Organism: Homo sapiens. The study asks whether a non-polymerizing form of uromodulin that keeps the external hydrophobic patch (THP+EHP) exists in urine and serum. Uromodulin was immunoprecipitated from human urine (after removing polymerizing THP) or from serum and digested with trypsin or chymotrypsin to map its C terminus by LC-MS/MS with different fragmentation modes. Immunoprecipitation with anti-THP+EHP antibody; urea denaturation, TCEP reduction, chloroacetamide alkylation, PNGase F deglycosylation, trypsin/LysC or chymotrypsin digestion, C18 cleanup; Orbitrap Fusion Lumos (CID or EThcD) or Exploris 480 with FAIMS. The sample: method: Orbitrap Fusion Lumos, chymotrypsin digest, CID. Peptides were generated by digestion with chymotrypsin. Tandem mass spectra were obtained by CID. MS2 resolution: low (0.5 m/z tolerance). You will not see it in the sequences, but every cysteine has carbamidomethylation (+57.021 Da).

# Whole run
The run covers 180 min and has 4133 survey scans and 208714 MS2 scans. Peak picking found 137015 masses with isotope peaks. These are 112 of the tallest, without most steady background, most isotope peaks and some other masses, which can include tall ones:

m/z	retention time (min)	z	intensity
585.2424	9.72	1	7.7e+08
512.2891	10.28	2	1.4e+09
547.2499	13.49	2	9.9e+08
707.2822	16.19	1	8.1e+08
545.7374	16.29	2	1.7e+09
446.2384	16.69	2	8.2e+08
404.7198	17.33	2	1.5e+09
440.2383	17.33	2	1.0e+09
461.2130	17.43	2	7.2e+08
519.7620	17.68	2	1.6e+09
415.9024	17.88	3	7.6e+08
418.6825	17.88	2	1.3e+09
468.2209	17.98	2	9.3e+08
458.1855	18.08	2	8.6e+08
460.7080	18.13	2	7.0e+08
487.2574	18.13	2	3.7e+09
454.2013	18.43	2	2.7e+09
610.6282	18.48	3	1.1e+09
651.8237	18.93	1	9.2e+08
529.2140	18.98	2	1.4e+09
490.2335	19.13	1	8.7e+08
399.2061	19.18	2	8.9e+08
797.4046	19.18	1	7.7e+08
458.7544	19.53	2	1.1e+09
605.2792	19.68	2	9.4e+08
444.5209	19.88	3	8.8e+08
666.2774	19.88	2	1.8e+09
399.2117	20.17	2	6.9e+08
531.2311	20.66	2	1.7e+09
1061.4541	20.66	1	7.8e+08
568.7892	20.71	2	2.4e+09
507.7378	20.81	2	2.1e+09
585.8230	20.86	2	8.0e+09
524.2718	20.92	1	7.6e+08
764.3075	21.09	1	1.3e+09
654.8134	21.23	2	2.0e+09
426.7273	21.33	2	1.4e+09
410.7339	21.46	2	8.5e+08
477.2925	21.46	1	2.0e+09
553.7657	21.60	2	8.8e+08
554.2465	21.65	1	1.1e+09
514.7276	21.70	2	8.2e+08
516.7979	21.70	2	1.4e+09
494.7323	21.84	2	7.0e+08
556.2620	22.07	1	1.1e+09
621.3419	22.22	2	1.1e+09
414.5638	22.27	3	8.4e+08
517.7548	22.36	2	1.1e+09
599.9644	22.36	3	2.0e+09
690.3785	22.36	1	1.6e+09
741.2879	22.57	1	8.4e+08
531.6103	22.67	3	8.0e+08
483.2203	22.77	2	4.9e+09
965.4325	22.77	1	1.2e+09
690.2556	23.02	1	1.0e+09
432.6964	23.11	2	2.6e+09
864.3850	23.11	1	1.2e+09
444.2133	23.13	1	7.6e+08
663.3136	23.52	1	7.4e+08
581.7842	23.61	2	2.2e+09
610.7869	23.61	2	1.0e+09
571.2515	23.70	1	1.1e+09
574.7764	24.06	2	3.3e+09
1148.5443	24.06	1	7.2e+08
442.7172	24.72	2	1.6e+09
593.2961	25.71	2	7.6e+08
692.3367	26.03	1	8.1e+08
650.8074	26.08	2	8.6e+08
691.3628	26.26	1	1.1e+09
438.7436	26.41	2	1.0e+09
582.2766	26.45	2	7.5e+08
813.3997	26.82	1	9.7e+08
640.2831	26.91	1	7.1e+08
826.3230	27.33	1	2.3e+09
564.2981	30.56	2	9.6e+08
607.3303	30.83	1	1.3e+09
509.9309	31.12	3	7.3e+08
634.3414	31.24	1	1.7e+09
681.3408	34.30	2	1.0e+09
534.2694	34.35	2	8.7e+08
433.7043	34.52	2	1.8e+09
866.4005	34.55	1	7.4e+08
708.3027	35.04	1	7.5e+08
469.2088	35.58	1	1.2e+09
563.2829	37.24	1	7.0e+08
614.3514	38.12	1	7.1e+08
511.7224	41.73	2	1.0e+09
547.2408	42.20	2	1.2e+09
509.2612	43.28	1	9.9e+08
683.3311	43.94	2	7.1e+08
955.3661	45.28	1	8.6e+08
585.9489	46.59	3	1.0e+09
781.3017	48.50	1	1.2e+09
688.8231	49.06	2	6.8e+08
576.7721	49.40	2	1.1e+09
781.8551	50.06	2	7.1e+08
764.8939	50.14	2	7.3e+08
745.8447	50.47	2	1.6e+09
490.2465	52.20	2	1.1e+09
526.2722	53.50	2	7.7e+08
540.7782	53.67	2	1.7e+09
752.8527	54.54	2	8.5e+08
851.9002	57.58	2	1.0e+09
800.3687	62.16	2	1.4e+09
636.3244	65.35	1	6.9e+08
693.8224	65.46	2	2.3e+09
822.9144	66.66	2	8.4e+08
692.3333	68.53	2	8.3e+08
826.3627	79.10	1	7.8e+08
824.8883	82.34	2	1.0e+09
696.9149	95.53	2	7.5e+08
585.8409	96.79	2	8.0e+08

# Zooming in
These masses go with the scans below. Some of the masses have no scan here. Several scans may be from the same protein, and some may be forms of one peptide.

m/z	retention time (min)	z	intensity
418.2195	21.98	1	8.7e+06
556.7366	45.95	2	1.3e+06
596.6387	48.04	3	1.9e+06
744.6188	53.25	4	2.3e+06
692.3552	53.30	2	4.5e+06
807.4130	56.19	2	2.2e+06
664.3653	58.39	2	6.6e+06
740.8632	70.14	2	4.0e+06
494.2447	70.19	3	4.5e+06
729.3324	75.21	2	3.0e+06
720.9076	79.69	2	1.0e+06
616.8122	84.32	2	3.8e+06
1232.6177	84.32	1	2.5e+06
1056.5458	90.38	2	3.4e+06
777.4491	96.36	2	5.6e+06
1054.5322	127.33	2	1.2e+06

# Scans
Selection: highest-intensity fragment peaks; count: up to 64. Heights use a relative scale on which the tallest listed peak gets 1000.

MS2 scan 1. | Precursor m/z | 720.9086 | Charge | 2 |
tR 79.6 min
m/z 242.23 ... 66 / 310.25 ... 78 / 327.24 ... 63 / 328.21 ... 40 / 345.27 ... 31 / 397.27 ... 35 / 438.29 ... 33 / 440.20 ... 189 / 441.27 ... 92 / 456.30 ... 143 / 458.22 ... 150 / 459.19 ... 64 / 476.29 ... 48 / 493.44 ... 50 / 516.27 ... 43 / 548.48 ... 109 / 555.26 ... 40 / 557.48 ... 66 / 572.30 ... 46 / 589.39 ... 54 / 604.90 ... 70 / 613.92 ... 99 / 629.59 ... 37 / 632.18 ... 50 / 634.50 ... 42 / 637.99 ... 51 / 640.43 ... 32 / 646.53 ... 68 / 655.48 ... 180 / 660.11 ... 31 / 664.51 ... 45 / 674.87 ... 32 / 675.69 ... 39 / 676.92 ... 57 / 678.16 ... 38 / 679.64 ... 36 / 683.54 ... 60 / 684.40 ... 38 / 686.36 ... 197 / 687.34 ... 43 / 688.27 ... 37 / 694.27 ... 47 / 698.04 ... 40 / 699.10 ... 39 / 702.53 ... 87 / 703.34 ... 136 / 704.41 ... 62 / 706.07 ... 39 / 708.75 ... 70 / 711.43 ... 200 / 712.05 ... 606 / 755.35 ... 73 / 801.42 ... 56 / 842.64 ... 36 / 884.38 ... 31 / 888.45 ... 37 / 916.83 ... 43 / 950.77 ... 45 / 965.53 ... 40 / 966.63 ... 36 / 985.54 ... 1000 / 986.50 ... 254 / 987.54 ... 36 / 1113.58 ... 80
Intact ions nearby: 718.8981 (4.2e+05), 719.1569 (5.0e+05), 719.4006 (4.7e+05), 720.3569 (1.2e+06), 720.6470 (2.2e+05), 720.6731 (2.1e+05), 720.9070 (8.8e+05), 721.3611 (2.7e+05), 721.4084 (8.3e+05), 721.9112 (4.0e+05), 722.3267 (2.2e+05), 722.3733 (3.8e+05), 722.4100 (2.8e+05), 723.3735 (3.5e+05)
Ranking:
#1 LTIQPSDPISRTL | 0.99
Protein: Cadherin-16 (CDH16, O75309)
Ion assignments: {"y4": 476.29, "y5": 589.39, "y6": 686.36, "y7": 801.42, "y8": 888.45, "y9": 985.54, "y10": 1113.58, "y11^2": 613.92, "b4": 456.30, "b6": 640.43, "b7": 755.35, "b9": 965.53, "y4-H2O": 458.22, "y5-NH3": 572.30, "y10-H2O^2": 548.48, "b3-H2O": 310.25, "b4-H2O": 438.29, "b12^2 or y12-H2O^2": 655.48, "prec-H2O^2": 712.05, "y6 13C": 687.34, "y9 13C": 986.50}

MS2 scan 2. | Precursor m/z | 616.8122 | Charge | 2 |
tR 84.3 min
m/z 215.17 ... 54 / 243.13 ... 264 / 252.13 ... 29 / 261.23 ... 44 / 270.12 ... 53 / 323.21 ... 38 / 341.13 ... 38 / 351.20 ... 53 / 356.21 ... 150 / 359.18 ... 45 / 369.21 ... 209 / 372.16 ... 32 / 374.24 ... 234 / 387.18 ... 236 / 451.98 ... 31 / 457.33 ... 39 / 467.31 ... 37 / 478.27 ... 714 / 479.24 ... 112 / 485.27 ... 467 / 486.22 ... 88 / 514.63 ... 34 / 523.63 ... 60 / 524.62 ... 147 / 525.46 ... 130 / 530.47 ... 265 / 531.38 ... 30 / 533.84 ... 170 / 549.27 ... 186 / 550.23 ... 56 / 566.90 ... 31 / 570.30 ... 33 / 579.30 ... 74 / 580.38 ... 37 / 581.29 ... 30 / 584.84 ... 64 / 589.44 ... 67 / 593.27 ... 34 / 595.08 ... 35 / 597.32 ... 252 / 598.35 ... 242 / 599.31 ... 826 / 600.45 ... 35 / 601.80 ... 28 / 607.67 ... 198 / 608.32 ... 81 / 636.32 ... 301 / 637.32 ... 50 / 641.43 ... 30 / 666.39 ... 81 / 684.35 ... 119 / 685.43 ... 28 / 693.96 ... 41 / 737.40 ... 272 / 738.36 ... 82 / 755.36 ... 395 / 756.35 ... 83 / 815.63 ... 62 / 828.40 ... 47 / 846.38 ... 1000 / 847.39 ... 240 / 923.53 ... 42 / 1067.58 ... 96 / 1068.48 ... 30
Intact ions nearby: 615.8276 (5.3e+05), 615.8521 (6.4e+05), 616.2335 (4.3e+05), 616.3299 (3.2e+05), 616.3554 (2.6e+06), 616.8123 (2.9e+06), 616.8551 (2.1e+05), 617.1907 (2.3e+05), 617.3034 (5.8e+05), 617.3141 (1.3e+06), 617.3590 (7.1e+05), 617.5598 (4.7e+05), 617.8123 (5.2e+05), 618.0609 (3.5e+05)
Ranking:
#1 EASVPISAPAGSF | 0.99
Protein: Cadherin-16 (CDH16, O75309)
Ion assignments: {"y5": 478.27, "y6": 549.27, "y7": 636.32, "y9": 846.38, "b4": 387.18, "b6": 597.32, "b7": 684.35, "b8": 755.36, "b10": 923.53, "b12": 1067.58, "y9-H2O": 828.40, "b3-H2O": 270.12, "b4-H2O": 369.21, "b6-H2O": 579.30, "b7-H2O": 666.39, "b8-H2O": 737.40, "a4": 359.18, "prec-H2O^2": 607.67, "y5 13C": 479.24, "y6 13C": 550.23, "b6-H2O 13C": 580.38, "y7 13C": 637.32, "b7 13C": 685.43, "b8-H2O 13C": 738.36, "b8 13C": 756.35, "y9 13C": 847.39, "b12 13C": 1068.48}

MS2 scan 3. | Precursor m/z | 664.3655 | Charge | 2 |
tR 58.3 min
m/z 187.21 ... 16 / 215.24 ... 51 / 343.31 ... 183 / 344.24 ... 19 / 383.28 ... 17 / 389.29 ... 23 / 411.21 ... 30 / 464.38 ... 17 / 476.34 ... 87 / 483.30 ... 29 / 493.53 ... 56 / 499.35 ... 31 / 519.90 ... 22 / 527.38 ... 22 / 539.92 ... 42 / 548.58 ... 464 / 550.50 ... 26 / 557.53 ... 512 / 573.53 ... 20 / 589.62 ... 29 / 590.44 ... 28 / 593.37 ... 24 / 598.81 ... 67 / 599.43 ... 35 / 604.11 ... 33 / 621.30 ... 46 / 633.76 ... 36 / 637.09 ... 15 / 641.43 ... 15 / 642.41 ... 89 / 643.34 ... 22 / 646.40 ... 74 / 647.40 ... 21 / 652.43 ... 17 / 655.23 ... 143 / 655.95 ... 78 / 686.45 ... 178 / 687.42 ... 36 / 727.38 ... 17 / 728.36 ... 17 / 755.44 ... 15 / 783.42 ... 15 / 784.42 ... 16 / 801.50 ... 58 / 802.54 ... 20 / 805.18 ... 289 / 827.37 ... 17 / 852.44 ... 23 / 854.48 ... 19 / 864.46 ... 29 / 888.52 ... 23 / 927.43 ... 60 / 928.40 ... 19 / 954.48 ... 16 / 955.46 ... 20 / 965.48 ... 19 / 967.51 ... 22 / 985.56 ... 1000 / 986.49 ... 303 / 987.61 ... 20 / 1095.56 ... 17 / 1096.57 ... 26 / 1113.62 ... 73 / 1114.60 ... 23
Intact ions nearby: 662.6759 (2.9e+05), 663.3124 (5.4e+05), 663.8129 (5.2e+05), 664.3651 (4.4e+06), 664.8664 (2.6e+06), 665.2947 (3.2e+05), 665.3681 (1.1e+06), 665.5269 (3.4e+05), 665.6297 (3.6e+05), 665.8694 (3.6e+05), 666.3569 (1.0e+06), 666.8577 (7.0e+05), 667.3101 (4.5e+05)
Relative to scan 1, this peptide measures about 113.09 Da lighter. The peaks in common include that scan's y4, y6, y7, y8, y9 and y10. Shifted by that mass, divided by the ion's charge: scan 1's b4 to 343.31 (b3 here), b6 to 527.38 (b5 here), b7 to 642.41 (b6 here), b9 to 852.44 (b8 here), y11^2 to 557.53 (y10^2 here).
Ranking:
#1 TIQPSDPISRTL | 0.99
Protein: Cadherin-16 (CDH16, O75309)
Ion assignments: {"y3": 389.29, "y4": 476.34, "y6": 686.45, "y7": 801.50, "y8": 888.52, "y9": 985.56, "y10": 1113.62, "y10^2": 557.53, "b3": 343.31, "b5": 527.38, "b6": 642.41, "b8": 852.44, "y9-H2O": 967.51, "y10-NH3": 1096.57, "a2": 187.21, "a5": 499.35, "b10^2 or y10-H2O^2": 548.58, "prec-H2O^2": 655.23, "b6 13C": 643.34, "y6 13C": 687.42, "y7 13C": 802.54, "y9 13C": 986.49, "y10 13C": 1114.60}

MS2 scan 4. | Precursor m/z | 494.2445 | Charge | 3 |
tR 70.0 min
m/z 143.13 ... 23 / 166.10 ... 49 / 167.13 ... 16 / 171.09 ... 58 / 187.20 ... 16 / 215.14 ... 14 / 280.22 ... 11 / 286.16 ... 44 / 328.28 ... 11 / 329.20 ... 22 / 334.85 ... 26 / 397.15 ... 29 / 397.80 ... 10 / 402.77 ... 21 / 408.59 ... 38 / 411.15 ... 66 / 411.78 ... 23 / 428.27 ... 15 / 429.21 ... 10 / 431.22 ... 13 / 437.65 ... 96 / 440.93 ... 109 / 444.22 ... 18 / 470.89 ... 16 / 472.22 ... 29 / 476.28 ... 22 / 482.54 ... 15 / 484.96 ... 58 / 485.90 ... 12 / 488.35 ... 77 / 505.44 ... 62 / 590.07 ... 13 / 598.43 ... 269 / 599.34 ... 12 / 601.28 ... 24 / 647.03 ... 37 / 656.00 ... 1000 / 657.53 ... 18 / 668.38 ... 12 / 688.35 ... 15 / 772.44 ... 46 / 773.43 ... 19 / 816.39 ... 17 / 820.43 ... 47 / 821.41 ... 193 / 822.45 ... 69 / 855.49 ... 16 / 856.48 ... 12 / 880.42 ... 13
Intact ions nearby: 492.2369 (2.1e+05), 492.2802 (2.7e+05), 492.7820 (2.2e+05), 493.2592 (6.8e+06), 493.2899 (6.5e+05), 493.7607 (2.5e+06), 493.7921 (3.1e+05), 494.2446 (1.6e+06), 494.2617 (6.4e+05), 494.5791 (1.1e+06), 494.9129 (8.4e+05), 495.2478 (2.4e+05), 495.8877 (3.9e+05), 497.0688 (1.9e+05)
Ranking:
#1 GLDWEPDSGHVRL | 0.90
Protein: Cadherin-16 (CDH16, O75309)
Ion assignments: {"y6^2": 334.85, "y8^2": 440.93, "y9^2": 505.44, "y10^2": 598.43, "y11^2": 656.00, "y11^3": 437.65, "b2": 171.09, "b3": 286.16, "b4": 472.22, "b5": 601.28, "a2": 143.13, "prec-H2O^3": 488.35}

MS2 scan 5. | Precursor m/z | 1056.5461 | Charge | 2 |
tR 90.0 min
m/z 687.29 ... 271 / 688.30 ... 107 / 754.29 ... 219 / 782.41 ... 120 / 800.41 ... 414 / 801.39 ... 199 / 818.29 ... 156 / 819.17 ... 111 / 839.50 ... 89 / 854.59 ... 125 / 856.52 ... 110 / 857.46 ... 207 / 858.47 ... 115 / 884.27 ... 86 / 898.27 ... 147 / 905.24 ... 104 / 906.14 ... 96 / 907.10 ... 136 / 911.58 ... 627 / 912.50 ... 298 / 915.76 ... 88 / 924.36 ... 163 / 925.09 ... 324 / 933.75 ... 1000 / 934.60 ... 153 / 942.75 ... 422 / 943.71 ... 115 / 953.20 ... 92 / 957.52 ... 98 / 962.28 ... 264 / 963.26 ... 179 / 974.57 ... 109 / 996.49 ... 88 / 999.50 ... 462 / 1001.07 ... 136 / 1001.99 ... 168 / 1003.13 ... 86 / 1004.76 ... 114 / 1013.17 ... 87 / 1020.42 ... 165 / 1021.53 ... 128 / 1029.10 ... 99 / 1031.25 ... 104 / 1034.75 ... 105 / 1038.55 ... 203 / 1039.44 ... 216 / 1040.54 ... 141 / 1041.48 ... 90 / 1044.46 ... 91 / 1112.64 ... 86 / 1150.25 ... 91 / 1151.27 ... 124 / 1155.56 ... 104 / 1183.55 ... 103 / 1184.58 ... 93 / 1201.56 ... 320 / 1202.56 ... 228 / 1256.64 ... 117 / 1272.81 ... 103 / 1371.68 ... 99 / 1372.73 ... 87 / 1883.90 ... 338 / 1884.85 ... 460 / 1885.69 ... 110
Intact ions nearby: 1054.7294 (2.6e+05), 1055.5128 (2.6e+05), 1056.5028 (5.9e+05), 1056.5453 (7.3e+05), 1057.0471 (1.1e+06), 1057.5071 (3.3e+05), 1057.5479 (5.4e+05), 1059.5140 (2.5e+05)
Ranking:
#1 TVLVEAQDTDEPRLSASAPL | 0.90
Protein: Cadherin-16 (CDH16, O75309)
Ion assignments: {"y9": 911.58, "y11": 1155.56, "y12": 1256.64, "y13": 1371.68, "b8": 856.52, "b9": 957.52, "b11": 1201.56, "b18": 1883.90, "b18^2": 942.75, "b8-NH3": 839.50, "b11-H2O": 1183.55, "y9 13C": 912.50, "b11 13C": 1202.56, "y13 13C": 1372.73, "b18 13C": 1884.85}

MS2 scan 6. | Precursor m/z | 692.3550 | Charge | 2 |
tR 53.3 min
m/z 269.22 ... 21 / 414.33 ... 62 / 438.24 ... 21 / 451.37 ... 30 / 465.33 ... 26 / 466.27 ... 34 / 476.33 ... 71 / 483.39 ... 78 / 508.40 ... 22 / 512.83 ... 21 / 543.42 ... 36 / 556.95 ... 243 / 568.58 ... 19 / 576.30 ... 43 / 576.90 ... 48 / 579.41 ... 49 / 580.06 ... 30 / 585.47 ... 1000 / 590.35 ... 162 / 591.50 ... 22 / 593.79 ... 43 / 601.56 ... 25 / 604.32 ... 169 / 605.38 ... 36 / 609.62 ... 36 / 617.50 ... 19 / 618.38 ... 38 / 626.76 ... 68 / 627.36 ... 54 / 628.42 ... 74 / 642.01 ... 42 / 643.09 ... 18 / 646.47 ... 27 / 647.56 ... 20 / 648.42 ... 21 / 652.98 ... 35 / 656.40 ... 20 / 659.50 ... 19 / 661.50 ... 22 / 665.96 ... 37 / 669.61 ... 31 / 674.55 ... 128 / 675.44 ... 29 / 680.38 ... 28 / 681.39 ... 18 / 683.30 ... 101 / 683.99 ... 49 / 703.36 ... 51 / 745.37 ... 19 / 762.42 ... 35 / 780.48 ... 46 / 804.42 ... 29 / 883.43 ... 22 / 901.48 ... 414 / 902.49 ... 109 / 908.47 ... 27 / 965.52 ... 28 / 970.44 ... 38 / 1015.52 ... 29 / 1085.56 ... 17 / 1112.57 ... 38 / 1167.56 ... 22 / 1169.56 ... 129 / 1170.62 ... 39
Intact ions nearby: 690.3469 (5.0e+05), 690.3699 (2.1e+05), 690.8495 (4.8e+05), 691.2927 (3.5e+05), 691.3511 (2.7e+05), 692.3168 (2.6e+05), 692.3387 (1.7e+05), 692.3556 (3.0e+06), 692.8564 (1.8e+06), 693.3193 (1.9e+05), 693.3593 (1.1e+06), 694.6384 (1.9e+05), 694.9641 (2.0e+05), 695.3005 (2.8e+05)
Ranking:
#1 TLGPNPTVQRDW | 0.99
Protein: Cadherin-16 (CDH16, O75309)
Ion assignments: {"y3": 476.33, "y4": 604.32, "y5": 703.36, "y6": 804.42, "y7": 901.48, "y8": 1015.52, "y9": 1112.57, "y9^2": 556.95, "y10": 1169.56, "y10^2": 585.47, "b5": 483.39, "b7": 681.39, "b8": 780.48, "b9": 908.47, "b11^2": 590.35, "y7-H2O": 883.43, "b5-H2O": 465.33, "b5-NH3": 466.27, "b8-H2O": 762.42, "prec-H2O^2": 683.30, "y4 13C": 605.38, "y7 13C": 902.49, "y10 13C": 1170.62}

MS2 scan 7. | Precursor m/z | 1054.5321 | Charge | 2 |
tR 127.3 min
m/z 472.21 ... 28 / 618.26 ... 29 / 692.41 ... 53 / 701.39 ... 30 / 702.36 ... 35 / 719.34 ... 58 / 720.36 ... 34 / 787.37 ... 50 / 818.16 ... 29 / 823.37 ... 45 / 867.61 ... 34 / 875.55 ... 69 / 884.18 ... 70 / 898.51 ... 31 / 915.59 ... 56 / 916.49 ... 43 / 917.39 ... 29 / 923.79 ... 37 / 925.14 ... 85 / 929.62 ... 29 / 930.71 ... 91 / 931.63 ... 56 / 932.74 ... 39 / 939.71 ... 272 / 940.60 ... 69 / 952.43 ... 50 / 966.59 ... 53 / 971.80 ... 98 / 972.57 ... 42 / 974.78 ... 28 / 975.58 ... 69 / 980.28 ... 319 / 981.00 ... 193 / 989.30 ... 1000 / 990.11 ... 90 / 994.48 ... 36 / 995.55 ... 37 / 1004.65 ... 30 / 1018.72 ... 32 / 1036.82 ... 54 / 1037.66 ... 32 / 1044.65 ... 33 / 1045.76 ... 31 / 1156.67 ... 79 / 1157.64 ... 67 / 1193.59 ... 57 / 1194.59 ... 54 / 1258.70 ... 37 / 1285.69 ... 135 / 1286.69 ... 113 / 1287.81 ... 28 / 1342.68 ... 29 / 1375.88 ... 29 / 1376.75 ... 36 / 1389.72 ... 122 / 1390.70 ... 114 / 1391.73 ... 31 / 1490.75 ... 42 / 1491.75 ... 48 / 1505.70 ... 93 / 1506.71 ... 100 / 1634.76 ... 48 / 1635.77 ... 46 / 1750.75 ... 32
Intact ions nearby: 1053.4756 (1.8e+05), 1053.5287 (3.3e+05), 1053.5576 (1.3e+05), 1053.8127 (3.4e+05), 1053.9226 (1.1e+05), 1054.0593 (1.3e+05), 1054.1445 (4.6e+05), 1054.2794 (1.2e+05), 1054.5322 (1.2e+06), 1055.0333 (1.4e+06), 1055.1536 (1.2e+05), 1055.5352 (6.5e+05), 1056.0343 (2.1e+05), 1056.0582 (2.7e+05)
Ranking:
#1 NLDQFTPVKIEGYEDQVL | 0.99
Protein: F-actin-capping protein subunit alpha-2 (CAPZA2, P47755)
Ion assignments: {"y7": 823.37, "y8": 952.43, "y10": 1193.59, "y12": 1389.72, "y13": 1490.75, "b5": 618.26, "b6": 719.34, "b8": 915.59, "b10": 1156.67, "b11": 1285.69, "b12": 1342.68, "b13": 1505.70, "b14": 1634.76, "b16^2": 939.71, "b17^2": 989.30, "b6-H2O": 701.39, "b6-NH3": 702.36, "b8-NH3": 898.51, "b17-H2O^2": 980.28, "b6 13C": 720.36, "b10 13C": 1157.64, "b11 13C": 1286.69, "y12 13C": 1390.70, "y13 13C": 1491.75, "b13 13C": 1506.71, "b14 13C": 1635.77}

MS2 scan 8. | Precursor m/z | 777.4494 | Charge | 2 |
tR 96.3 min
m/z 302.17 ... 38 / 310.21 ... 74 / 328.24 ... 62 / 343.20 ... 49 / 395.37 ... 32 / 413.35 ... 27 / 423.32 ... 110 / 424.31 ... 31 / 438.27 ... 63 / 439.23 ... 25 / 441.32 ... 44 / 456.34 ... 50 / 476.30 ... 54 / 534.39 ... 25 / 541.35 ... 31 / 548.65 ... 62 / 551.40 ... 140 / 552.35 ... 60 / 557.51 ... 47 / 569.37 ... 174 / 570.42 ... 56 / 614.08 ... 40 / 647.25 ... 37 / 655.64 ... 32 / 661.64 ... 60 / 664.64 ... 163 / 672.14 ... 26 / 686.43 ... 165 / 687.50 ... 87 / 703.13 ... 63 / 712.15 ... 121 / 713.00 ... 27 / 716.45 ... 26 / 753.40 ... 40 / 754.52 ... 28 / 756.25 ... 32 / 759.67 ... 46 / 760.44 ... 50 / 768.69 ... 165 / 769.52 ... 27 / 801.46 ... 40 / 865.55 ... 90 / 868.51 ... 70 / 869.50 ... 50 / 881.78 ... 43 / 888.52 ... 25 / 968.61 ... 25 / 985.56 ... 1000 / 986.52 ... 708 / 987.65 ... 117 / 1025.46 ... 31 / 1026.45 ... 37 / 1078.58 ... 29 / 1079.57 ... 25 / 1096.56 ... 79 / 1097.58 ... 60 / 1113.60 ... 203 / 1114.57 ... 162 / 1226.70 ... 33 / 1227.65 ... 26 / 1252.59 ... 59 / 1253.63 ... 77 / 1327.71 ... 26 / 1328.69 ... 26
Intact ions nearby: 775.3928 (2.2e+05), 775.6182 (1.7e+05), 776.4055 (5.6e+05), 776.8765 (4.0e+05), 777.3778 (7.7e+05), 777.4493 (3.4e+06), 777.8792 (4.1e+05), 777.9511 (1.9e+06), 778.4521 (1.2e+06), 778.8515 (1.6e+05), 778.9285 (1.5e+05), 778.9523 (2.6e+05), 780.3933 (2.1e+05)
Relative to scan 1, the neutral mass is about 113.08 Da heavier. Recurring here: that scan's y4, y6, y7, y8, y9 and y10. Shifted by that mass: that scan's b4 to 569.37 (b5 here), b6 to 753.40 (b7 here), b7 to 868.51 (b8 here), b9 to 1078.58 (b10 here).
Ranking:
#1 LLTIQPSDPISRTL | 0.99
Protein: Cadherin-16 (CDH16, O75309)
Ion assignments: {"y4": 476.30, "y6": 686.43, "y7": 801.46, "y8": 888.52, "y9": 985.56, "y10": 1113.60, "y11": 1226.70, "y12": 1327.71, "y12^2": 664.64, "b3": 328.24, "b4": 441.32, "b5": 569.37, "b7": 753.40, "b8": 868.51, "b10": 1078.58, "y9-NH3": 968.61, "y10-NH3": 1096.56, "b3-H2O": 310.21, "b4-H2O": 423.32, "b5-H2O": 551.40, "a4": 413.35, "a5": 541.35, "b13^2 or y13-H2O^2": 712.15, "prec-H2O^2": 768.69, "b5 13C": 570.42, "y6 13C": 687.50, "b8 13C": 869.50, "y9 13C": 986.52, "b10 13C": 1079.57, "y10-NH3 13C": 1097.58, "y10 13C": 1114.57, "y11 13C": 1227.65, "y12 13C": 1328.69}

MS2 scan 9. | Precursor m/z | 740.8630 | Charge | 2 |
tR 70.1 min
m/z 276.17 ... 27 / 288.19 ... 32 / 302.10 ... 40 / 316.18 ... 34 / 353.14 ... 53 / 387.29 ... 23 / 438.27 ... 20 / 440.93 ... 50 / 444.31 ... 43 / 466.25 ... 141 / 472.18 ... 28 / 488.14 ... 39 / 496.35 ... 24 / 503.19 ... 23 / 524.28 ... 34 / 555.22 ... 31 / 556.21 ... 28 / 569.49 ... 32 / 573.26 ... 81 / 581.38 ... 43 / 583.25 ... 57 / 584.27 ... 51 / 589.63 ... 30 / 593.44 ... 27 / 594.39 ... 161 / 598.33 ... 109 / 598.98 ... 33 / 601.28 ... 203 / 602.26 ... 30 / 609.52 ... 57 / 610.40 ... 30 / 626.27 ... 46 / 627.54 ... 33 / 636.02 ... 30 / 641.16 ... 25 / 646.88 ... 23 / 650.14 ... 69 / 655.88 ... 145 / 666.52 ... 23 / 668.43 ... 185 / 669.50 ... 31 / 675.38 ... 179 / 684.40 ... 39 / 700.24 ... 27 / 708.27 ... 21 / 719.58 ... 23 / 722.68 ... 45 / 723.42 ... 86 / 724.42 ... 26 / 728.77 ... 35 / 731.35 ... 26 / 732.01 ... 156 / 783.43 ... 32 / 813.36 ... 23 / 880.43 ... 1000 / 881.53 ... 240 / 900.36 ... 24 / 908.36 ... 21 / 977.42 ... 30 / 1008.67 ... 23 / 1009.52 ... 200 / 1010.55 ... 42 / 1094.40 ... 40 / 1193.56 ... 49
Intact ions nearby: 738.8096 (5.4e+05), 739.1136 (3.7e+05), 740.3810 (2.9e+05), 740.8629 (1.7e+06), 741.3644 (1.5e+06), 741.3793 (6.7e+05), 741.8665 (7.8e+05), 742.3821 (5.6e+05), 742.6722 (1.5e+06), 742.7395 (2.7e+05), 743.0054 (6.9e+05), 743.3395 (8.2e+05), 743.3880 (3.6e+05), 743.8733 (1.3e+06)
Same neutral mass as scan 4, in a different charge state and at about the same time. Shared peaks include scan 4's b4, b5, y10^2 and y11^2.
Ranking:
#1 GLDWEPDSGHVRL | 0.99
Protein: Cadherin-16 (CDH16, O75309)
Ion assignments: {"y2": 288.19, "y3": 387.29, "y4": 524.28, "y5": 581.38, "y6": 668.43, "y7": 783.43, "y8": 880.43, "y9": 1009.52, "y10^2": 598.33, "y11^2": 655.88, "b4": 472.18, "b5": 601.28, "b7": 813.36, "b8": 900.36, "b10": 1094.40, "b11": 1193.56, "b12^2": 675.38, "b5-H2O": 583.25, "a4": 444.31, "a5": 573.26, "prec-H2O^2": 732.01, "b5 13C": 602.26, "y6 13C": 669.50, "y8 13C": 881.53, "y9 13C": 1010.55}

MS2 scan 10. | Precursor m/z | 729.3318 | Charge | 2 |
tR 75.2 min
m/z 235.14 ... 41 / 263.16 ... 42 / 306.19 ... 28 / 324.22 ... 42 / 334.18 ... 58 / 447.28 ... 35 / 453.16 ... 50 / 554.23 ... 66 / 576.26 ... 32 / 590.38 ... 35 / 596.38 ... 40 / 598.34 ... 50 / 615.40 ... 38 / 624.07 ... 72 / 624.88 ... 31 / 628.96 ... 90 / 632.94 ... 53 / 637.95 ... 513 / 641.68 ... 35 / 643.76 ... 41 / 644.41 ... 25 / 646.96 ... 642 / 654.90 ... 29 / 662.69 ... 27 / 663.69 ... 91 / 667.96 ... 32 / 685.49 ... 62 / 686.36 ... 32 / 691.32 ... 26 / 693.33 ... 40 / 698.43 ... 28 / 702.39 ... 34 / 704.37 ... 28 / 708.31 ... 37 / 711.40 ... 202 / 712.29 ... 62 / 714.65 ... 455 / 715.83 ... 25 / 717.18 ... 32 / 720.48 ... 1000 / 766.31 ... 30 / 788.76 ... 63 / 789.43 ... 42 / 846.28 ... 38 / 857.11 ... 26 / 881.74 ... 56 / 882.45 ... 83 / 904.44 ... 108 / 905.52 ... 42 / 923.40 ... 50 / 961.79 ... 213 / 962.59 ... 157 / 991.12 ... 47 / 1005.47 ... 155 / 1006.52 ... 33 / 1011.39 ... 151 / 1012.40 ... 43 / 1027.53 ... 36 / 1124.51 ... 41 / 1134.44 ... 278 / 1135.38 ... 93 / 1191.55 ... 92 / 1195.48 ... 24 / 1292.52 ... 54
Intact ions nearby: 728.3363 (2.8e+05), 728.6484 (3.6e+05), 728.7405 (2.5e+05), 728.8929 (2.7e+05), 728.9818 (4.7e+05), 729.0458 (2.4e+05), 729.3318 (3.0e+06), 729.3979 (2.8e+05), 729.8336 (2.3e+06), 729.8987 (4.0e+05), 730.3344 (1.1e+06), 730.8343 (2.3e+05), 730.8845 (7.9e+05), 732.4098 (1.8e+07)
Ranking:
#1 DFAIERGDTEGTF | 0.99
Protein: Cadherin-16 (CDH16, O75309)
Ion assignments: {"y3": 324.22, "y4": 453.16, "y5": 554.23, "y8": 882.45, "y9": 1011.39, "y10": 1124.51, "y11": 1195.48, "y11^2": 598.34, "b2": 263.16, "b3": 334.18, "b4": 447.28, "b5": 576.26, "b7": 789.43, "b8": 904.44, "b9": 1005.47, "b10": 1134.44, "b11": 1191.55, "b12": 1292.52, "b12^2": 646.96, "y7-H2O": 708.31, "b12-H2O^2": 637.95, "a2": 235.14, "a6": 704.37, "prec-H2O^2": 720.48, "b8 13C": 905.52, "b9 13C": 1006.52, "y9 13C": 1012.40, "b10 13C": 1135.38}

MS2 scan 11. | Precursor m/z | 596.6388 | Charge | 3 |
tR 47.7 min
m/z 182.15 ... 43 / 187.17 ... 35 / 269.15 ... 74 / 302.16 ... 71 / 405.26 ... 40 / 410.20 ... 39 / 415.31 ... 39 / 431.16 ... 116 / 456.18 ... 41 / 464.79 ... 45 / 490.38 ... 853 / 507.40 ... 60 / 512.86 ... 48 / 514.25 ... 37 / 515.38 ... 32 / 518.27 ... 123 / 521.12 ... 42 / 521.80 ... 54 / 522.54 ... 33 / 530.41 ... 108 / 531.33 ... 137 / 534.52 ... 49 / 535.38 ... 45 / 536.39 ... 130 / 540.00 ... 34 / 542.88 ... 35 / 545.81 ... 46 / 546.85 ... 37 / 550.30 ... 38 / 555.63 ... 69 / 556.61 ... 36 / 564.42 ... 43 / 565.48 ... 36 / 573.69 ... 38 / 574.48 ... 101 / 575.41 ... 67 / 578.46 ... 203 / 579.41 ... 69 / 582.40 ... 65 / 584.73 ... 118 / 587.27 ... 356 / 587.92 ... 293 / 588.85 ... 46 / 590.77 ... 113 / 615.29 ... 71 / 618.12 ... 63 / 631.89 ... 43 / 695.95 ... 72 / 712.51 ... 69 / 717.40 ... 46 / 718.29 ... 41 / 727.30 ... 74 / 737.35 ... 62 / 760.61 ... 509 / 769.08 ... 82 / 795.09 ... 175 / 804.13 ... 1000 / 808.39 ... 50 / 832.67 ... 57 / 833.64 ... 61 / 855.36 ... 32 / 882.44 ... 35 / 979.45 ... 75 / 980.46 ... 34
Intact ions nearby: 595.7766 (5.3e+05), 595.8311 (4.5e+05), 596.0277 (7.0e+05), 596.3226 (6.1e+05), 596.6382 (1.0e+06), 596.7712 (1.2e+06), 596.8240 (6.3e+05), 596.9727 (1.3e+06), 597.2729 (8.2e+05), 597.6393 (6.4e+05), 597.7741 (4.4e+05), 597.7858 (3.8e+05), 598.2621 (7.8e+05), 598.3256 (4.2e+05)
Ranking:
#1 VERVMPPPKLDQESY | 0.99
Protein: Cadherin-16 (CDH16, O75309)
Ion assignments: {"y1": 182.15, "y2": 269.15, "y7": 882.44, "y8": 979.45, "y8^2": 490.38, "y10^2": 587.27, "b5": 615.29, "b6": 712.51, "b7^2": 405.26, "b9^2": 518.27, "b10^2": 574.48, "b11^2": 631.89, "b12^2": 695.95, "b13^2": 760.61, "b14^2": 804.13, "b14^3": 536.39, "y10-H2O^2": 578.46, "b14-H2O^2": 795.09, "prec-H2O^3": 590.77, "y8 13C": 980.46}

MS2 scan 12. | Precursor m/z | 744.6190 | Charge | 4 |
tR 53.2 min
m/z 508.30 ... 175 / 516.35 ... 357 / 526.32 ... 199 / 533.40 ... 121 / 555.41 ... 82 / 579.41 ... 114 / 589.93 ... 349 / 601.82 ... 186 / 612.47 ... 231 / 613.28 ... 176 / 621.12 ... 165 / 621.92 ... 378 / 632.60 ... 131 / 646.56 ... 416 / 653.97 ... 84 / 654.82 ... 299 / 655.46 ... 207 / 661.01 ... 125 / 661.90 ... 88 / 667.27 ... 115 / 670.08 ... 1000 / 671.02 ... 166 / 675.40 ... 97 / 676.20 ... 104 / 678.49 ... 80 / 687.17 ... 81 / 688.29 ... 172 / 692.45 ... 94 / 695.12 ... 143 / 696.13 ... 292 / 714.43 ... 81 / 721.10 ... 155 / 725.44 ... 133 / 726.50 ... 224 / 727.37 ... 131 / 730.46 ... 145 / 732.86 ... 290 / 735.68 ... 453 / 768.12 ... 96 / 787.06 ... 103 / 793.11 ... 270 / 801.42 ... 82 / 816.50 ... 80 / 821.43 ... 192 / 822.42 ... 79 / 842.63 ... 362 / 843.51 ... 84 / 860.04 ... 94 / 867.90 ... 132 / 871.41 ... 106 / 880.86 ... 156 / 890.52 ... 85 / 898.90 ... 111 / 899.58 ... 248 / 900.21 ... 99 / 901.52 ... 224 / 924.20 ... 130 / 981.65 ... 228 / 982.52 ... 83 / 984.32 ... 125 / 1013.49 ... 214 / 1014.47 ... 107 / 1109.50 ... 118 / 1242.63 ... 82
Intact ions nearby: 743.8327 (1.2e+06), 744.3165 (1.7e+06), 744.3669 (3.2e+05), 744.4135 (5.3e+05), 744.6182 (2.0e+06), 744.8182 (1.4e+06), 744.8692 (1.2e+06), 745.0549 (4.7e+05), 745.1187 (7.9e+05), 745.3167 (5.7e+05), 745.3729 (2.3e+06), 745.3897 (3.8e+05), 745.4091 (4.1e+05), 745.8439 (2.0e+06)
Ranking:
#1 LCTPRQDHGLIVSGPSKDPDLASGHGPY isolated at M+1 | 0.99
Protein: Cadherin-16 (CDH16, O75309)
Ion assignments: {"y7": 688.29, "y8": 801.42, "y10": 1013.49, "y14^2": 721.10, "y16^2": 793.11, "y17^2": 842.63, "y18^2": 898.90, "y20^2": 984.32, "b7": 871.41, "b9^2": 533.40, "b10^2": 589.93, "b11^2": 646.56, "b14^2": 768.12, "b15^2": 816.50, "b16^2": 860.04, "b17^2": 924.20, "b18^2": 981.65, "y10 13C": 1014.47}

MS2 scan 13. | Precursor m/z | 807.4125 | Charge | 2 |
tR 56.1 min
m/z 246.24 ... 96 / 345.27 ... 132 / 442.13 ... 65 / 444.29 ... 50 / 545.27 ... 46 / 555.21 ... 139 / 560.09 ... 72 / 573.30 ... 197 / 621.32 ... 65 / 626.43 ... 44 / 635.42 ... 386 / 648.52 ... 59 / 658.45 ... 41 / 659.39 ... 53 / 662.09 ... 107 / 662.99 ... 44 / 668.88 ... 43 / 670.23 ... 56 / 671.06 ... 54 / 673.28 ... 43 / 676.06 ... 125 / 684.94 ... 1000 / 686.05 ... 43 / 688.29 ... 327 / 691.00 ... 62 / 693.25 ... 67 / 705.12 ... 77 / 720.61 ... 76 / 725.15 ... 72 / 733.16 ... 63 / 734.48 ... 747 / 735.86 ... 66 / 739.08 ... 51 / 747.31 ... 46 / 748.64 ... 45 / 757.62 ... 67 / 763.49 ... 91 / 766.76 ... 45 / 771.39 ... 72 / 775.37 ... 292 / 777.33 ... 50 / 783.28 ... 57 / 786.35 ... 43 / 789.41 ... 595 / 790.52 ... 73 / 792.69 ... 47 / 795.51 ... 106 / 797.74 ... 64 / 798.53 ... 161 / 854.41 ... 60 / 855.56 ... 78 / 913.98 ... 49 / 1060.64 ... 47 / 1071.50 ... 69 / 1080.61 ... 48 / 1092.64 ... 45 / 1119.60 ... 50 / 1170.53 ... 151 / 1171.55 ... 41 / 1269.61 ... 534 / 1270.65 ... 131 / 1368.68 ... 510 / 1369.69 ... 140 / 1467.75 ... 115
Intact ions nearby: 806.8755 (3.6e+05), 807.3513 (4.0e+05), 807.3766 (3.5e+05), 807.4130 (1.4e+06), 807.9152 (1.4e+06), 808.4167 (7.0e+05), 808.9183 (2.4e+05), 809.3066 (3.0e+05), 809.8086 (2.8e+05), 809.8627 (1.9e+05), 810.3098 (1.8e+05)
Ranking:
#1 SYEAAPSHEVVVVVQ | 0.99
Protein: Cadherin-16 (CDH16, O75309)
Ion assignments: {"y2": 246.24, "y3": 345.27, "y4": 444.29, "y7": 771.39, "y10": 1092.64, "b10": 1071.50, "b11": 1170.53, "b12": 1269.61, "b12^2": 635.42, "b13": 1368.68, "b13^2": 684.94, "b14": 1467.75, "b14^2": 734.48, "y11-H2O^2": 573.30, "b7-H2O": 688.29, "b13-H2O^2": 676.06, "prec-H2O^2": 798.53, "b11 13C": 1171.55, "b12 13C": 1270.65, "b13 13C": 1369.69}

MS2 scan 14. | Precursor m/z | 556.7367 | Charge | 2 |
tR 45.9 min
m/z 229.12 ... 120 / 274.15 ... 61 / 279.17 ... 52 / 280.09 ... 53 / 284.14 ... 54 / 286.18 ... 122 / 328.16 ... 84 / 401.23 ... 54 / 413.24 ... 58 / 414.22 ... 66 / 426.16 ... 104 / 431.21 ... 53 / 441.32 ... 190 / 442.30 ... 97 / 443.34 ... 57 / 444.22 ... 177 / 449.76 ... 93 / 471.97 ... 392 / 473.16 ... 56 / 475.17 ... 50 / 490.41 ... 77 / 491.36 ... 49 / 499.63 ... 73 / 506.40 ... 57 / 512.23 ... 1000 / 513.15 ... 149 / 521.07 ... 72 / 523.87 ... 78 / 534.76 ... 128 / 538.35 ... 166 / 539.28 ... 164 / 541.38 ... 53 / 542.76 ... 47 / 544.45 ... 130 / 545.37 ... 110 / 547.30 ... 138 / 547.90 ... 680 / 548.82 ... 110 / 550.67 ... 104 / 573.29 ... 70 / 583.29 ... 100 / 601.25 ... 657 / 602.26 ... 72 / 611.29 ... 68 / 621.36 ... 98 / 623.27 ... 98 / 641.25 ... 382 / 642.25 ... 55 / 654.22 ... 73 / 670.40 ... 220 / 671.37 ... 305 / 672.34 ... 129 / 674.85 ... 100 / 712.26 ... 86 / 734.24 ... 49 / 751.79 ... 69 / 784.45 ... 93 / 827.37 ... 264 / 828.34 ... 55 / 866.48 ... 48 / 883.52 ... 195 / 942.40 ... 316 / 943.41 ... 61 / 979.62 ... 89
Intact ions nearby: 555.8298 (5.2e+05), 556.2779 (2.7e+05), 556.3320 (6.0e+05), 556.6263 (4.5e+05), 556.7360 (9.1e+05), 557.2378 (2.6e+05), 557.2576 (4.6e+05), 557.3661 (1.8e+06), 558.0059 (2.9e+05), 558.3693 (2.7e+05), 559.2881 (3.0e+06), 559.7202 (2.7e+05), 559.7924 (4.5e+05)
Relative to scan 9, the neutral mass is about 368.25 Da lighter. The peaks in common include scan 9's b5. Moved by the same mass, divided by the ion's charge: scan 9's y8 to 512.23 (y5 here), y9 to 641.25 (y6 here), y10^2 to 414.22 (y7^2 here), y11^2 to 471.97 (y8^2 here).
Ranking:
#1 GLDWEPDSGH | 0.90
Protein: Cadherin-16 (CDH16, O75309)
Ion assignments: {"y5": 512.23, "y6": 641.25, "y7": 827.37, "y7^2": 414.22, "y8": 942.40, "y8^2": 471.97, "b3": 286.18, "b5": 601.25, "y6-H2O": 623.27, "b5-H2O": 583.29, "a4": 444.22, "a5": 573.29, "prec-H2O^2": 547.90, "y5 13C": 513.15, "b5 13C": 602.26, "y6 13C": 642.25, "y7 13C": 828.34, "y8 13C": 943.41}

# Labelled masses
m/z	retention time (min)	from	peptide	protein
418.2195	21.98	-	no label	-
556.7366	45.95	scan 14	GLDWEPDSGH	CDH16
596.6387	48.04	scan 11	VERVMPPPKLDQESY	CDH16
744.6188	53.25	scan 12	LCTPRQDHGLIVSGPSKDPDLASGHGPY isolated at M+1	CDH16
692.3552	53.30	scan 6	TLGPNPTVQRDW	CDH16
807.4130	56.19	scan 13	SYEAAPSHEVVVVVQ	CDH16
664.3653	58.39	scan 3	TIQPSDPISRTL	CDH16
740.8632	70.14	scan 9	GLDWEPDSGHVRL	CDH16
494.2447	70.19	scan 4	GLDWEPDSGHVRL	CDH16
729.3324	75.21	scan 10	DFAIERGDTEGTF	CDH16
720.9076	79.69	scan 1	LTIQPSDPISRTL	CDH16
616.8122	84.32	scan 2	EASVPISAPAGSF	CDH16
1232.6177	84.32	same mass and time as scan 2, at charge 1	EASVPISAPAGSF	CDH16
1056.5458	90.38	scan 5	TVLVEAQDTDEPRLSASAPL	CDH16
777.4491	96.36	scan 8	LLTIQPSDPISRTL	CDH16
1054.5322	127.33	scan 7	NLDQFTPVKIEGYEDQVL	CAPZA2

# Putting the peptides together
- Scans 1, 2, 3, 4, 5, 6, 8, 9, 10, 11, 12, 13 and 14: 12 peptides of Cadherin-16 (CDH16, O75309). These scans cover residues 487-512, 519-533, 555-596, 633-652, 675-702 and 705-716 of its 829 residues.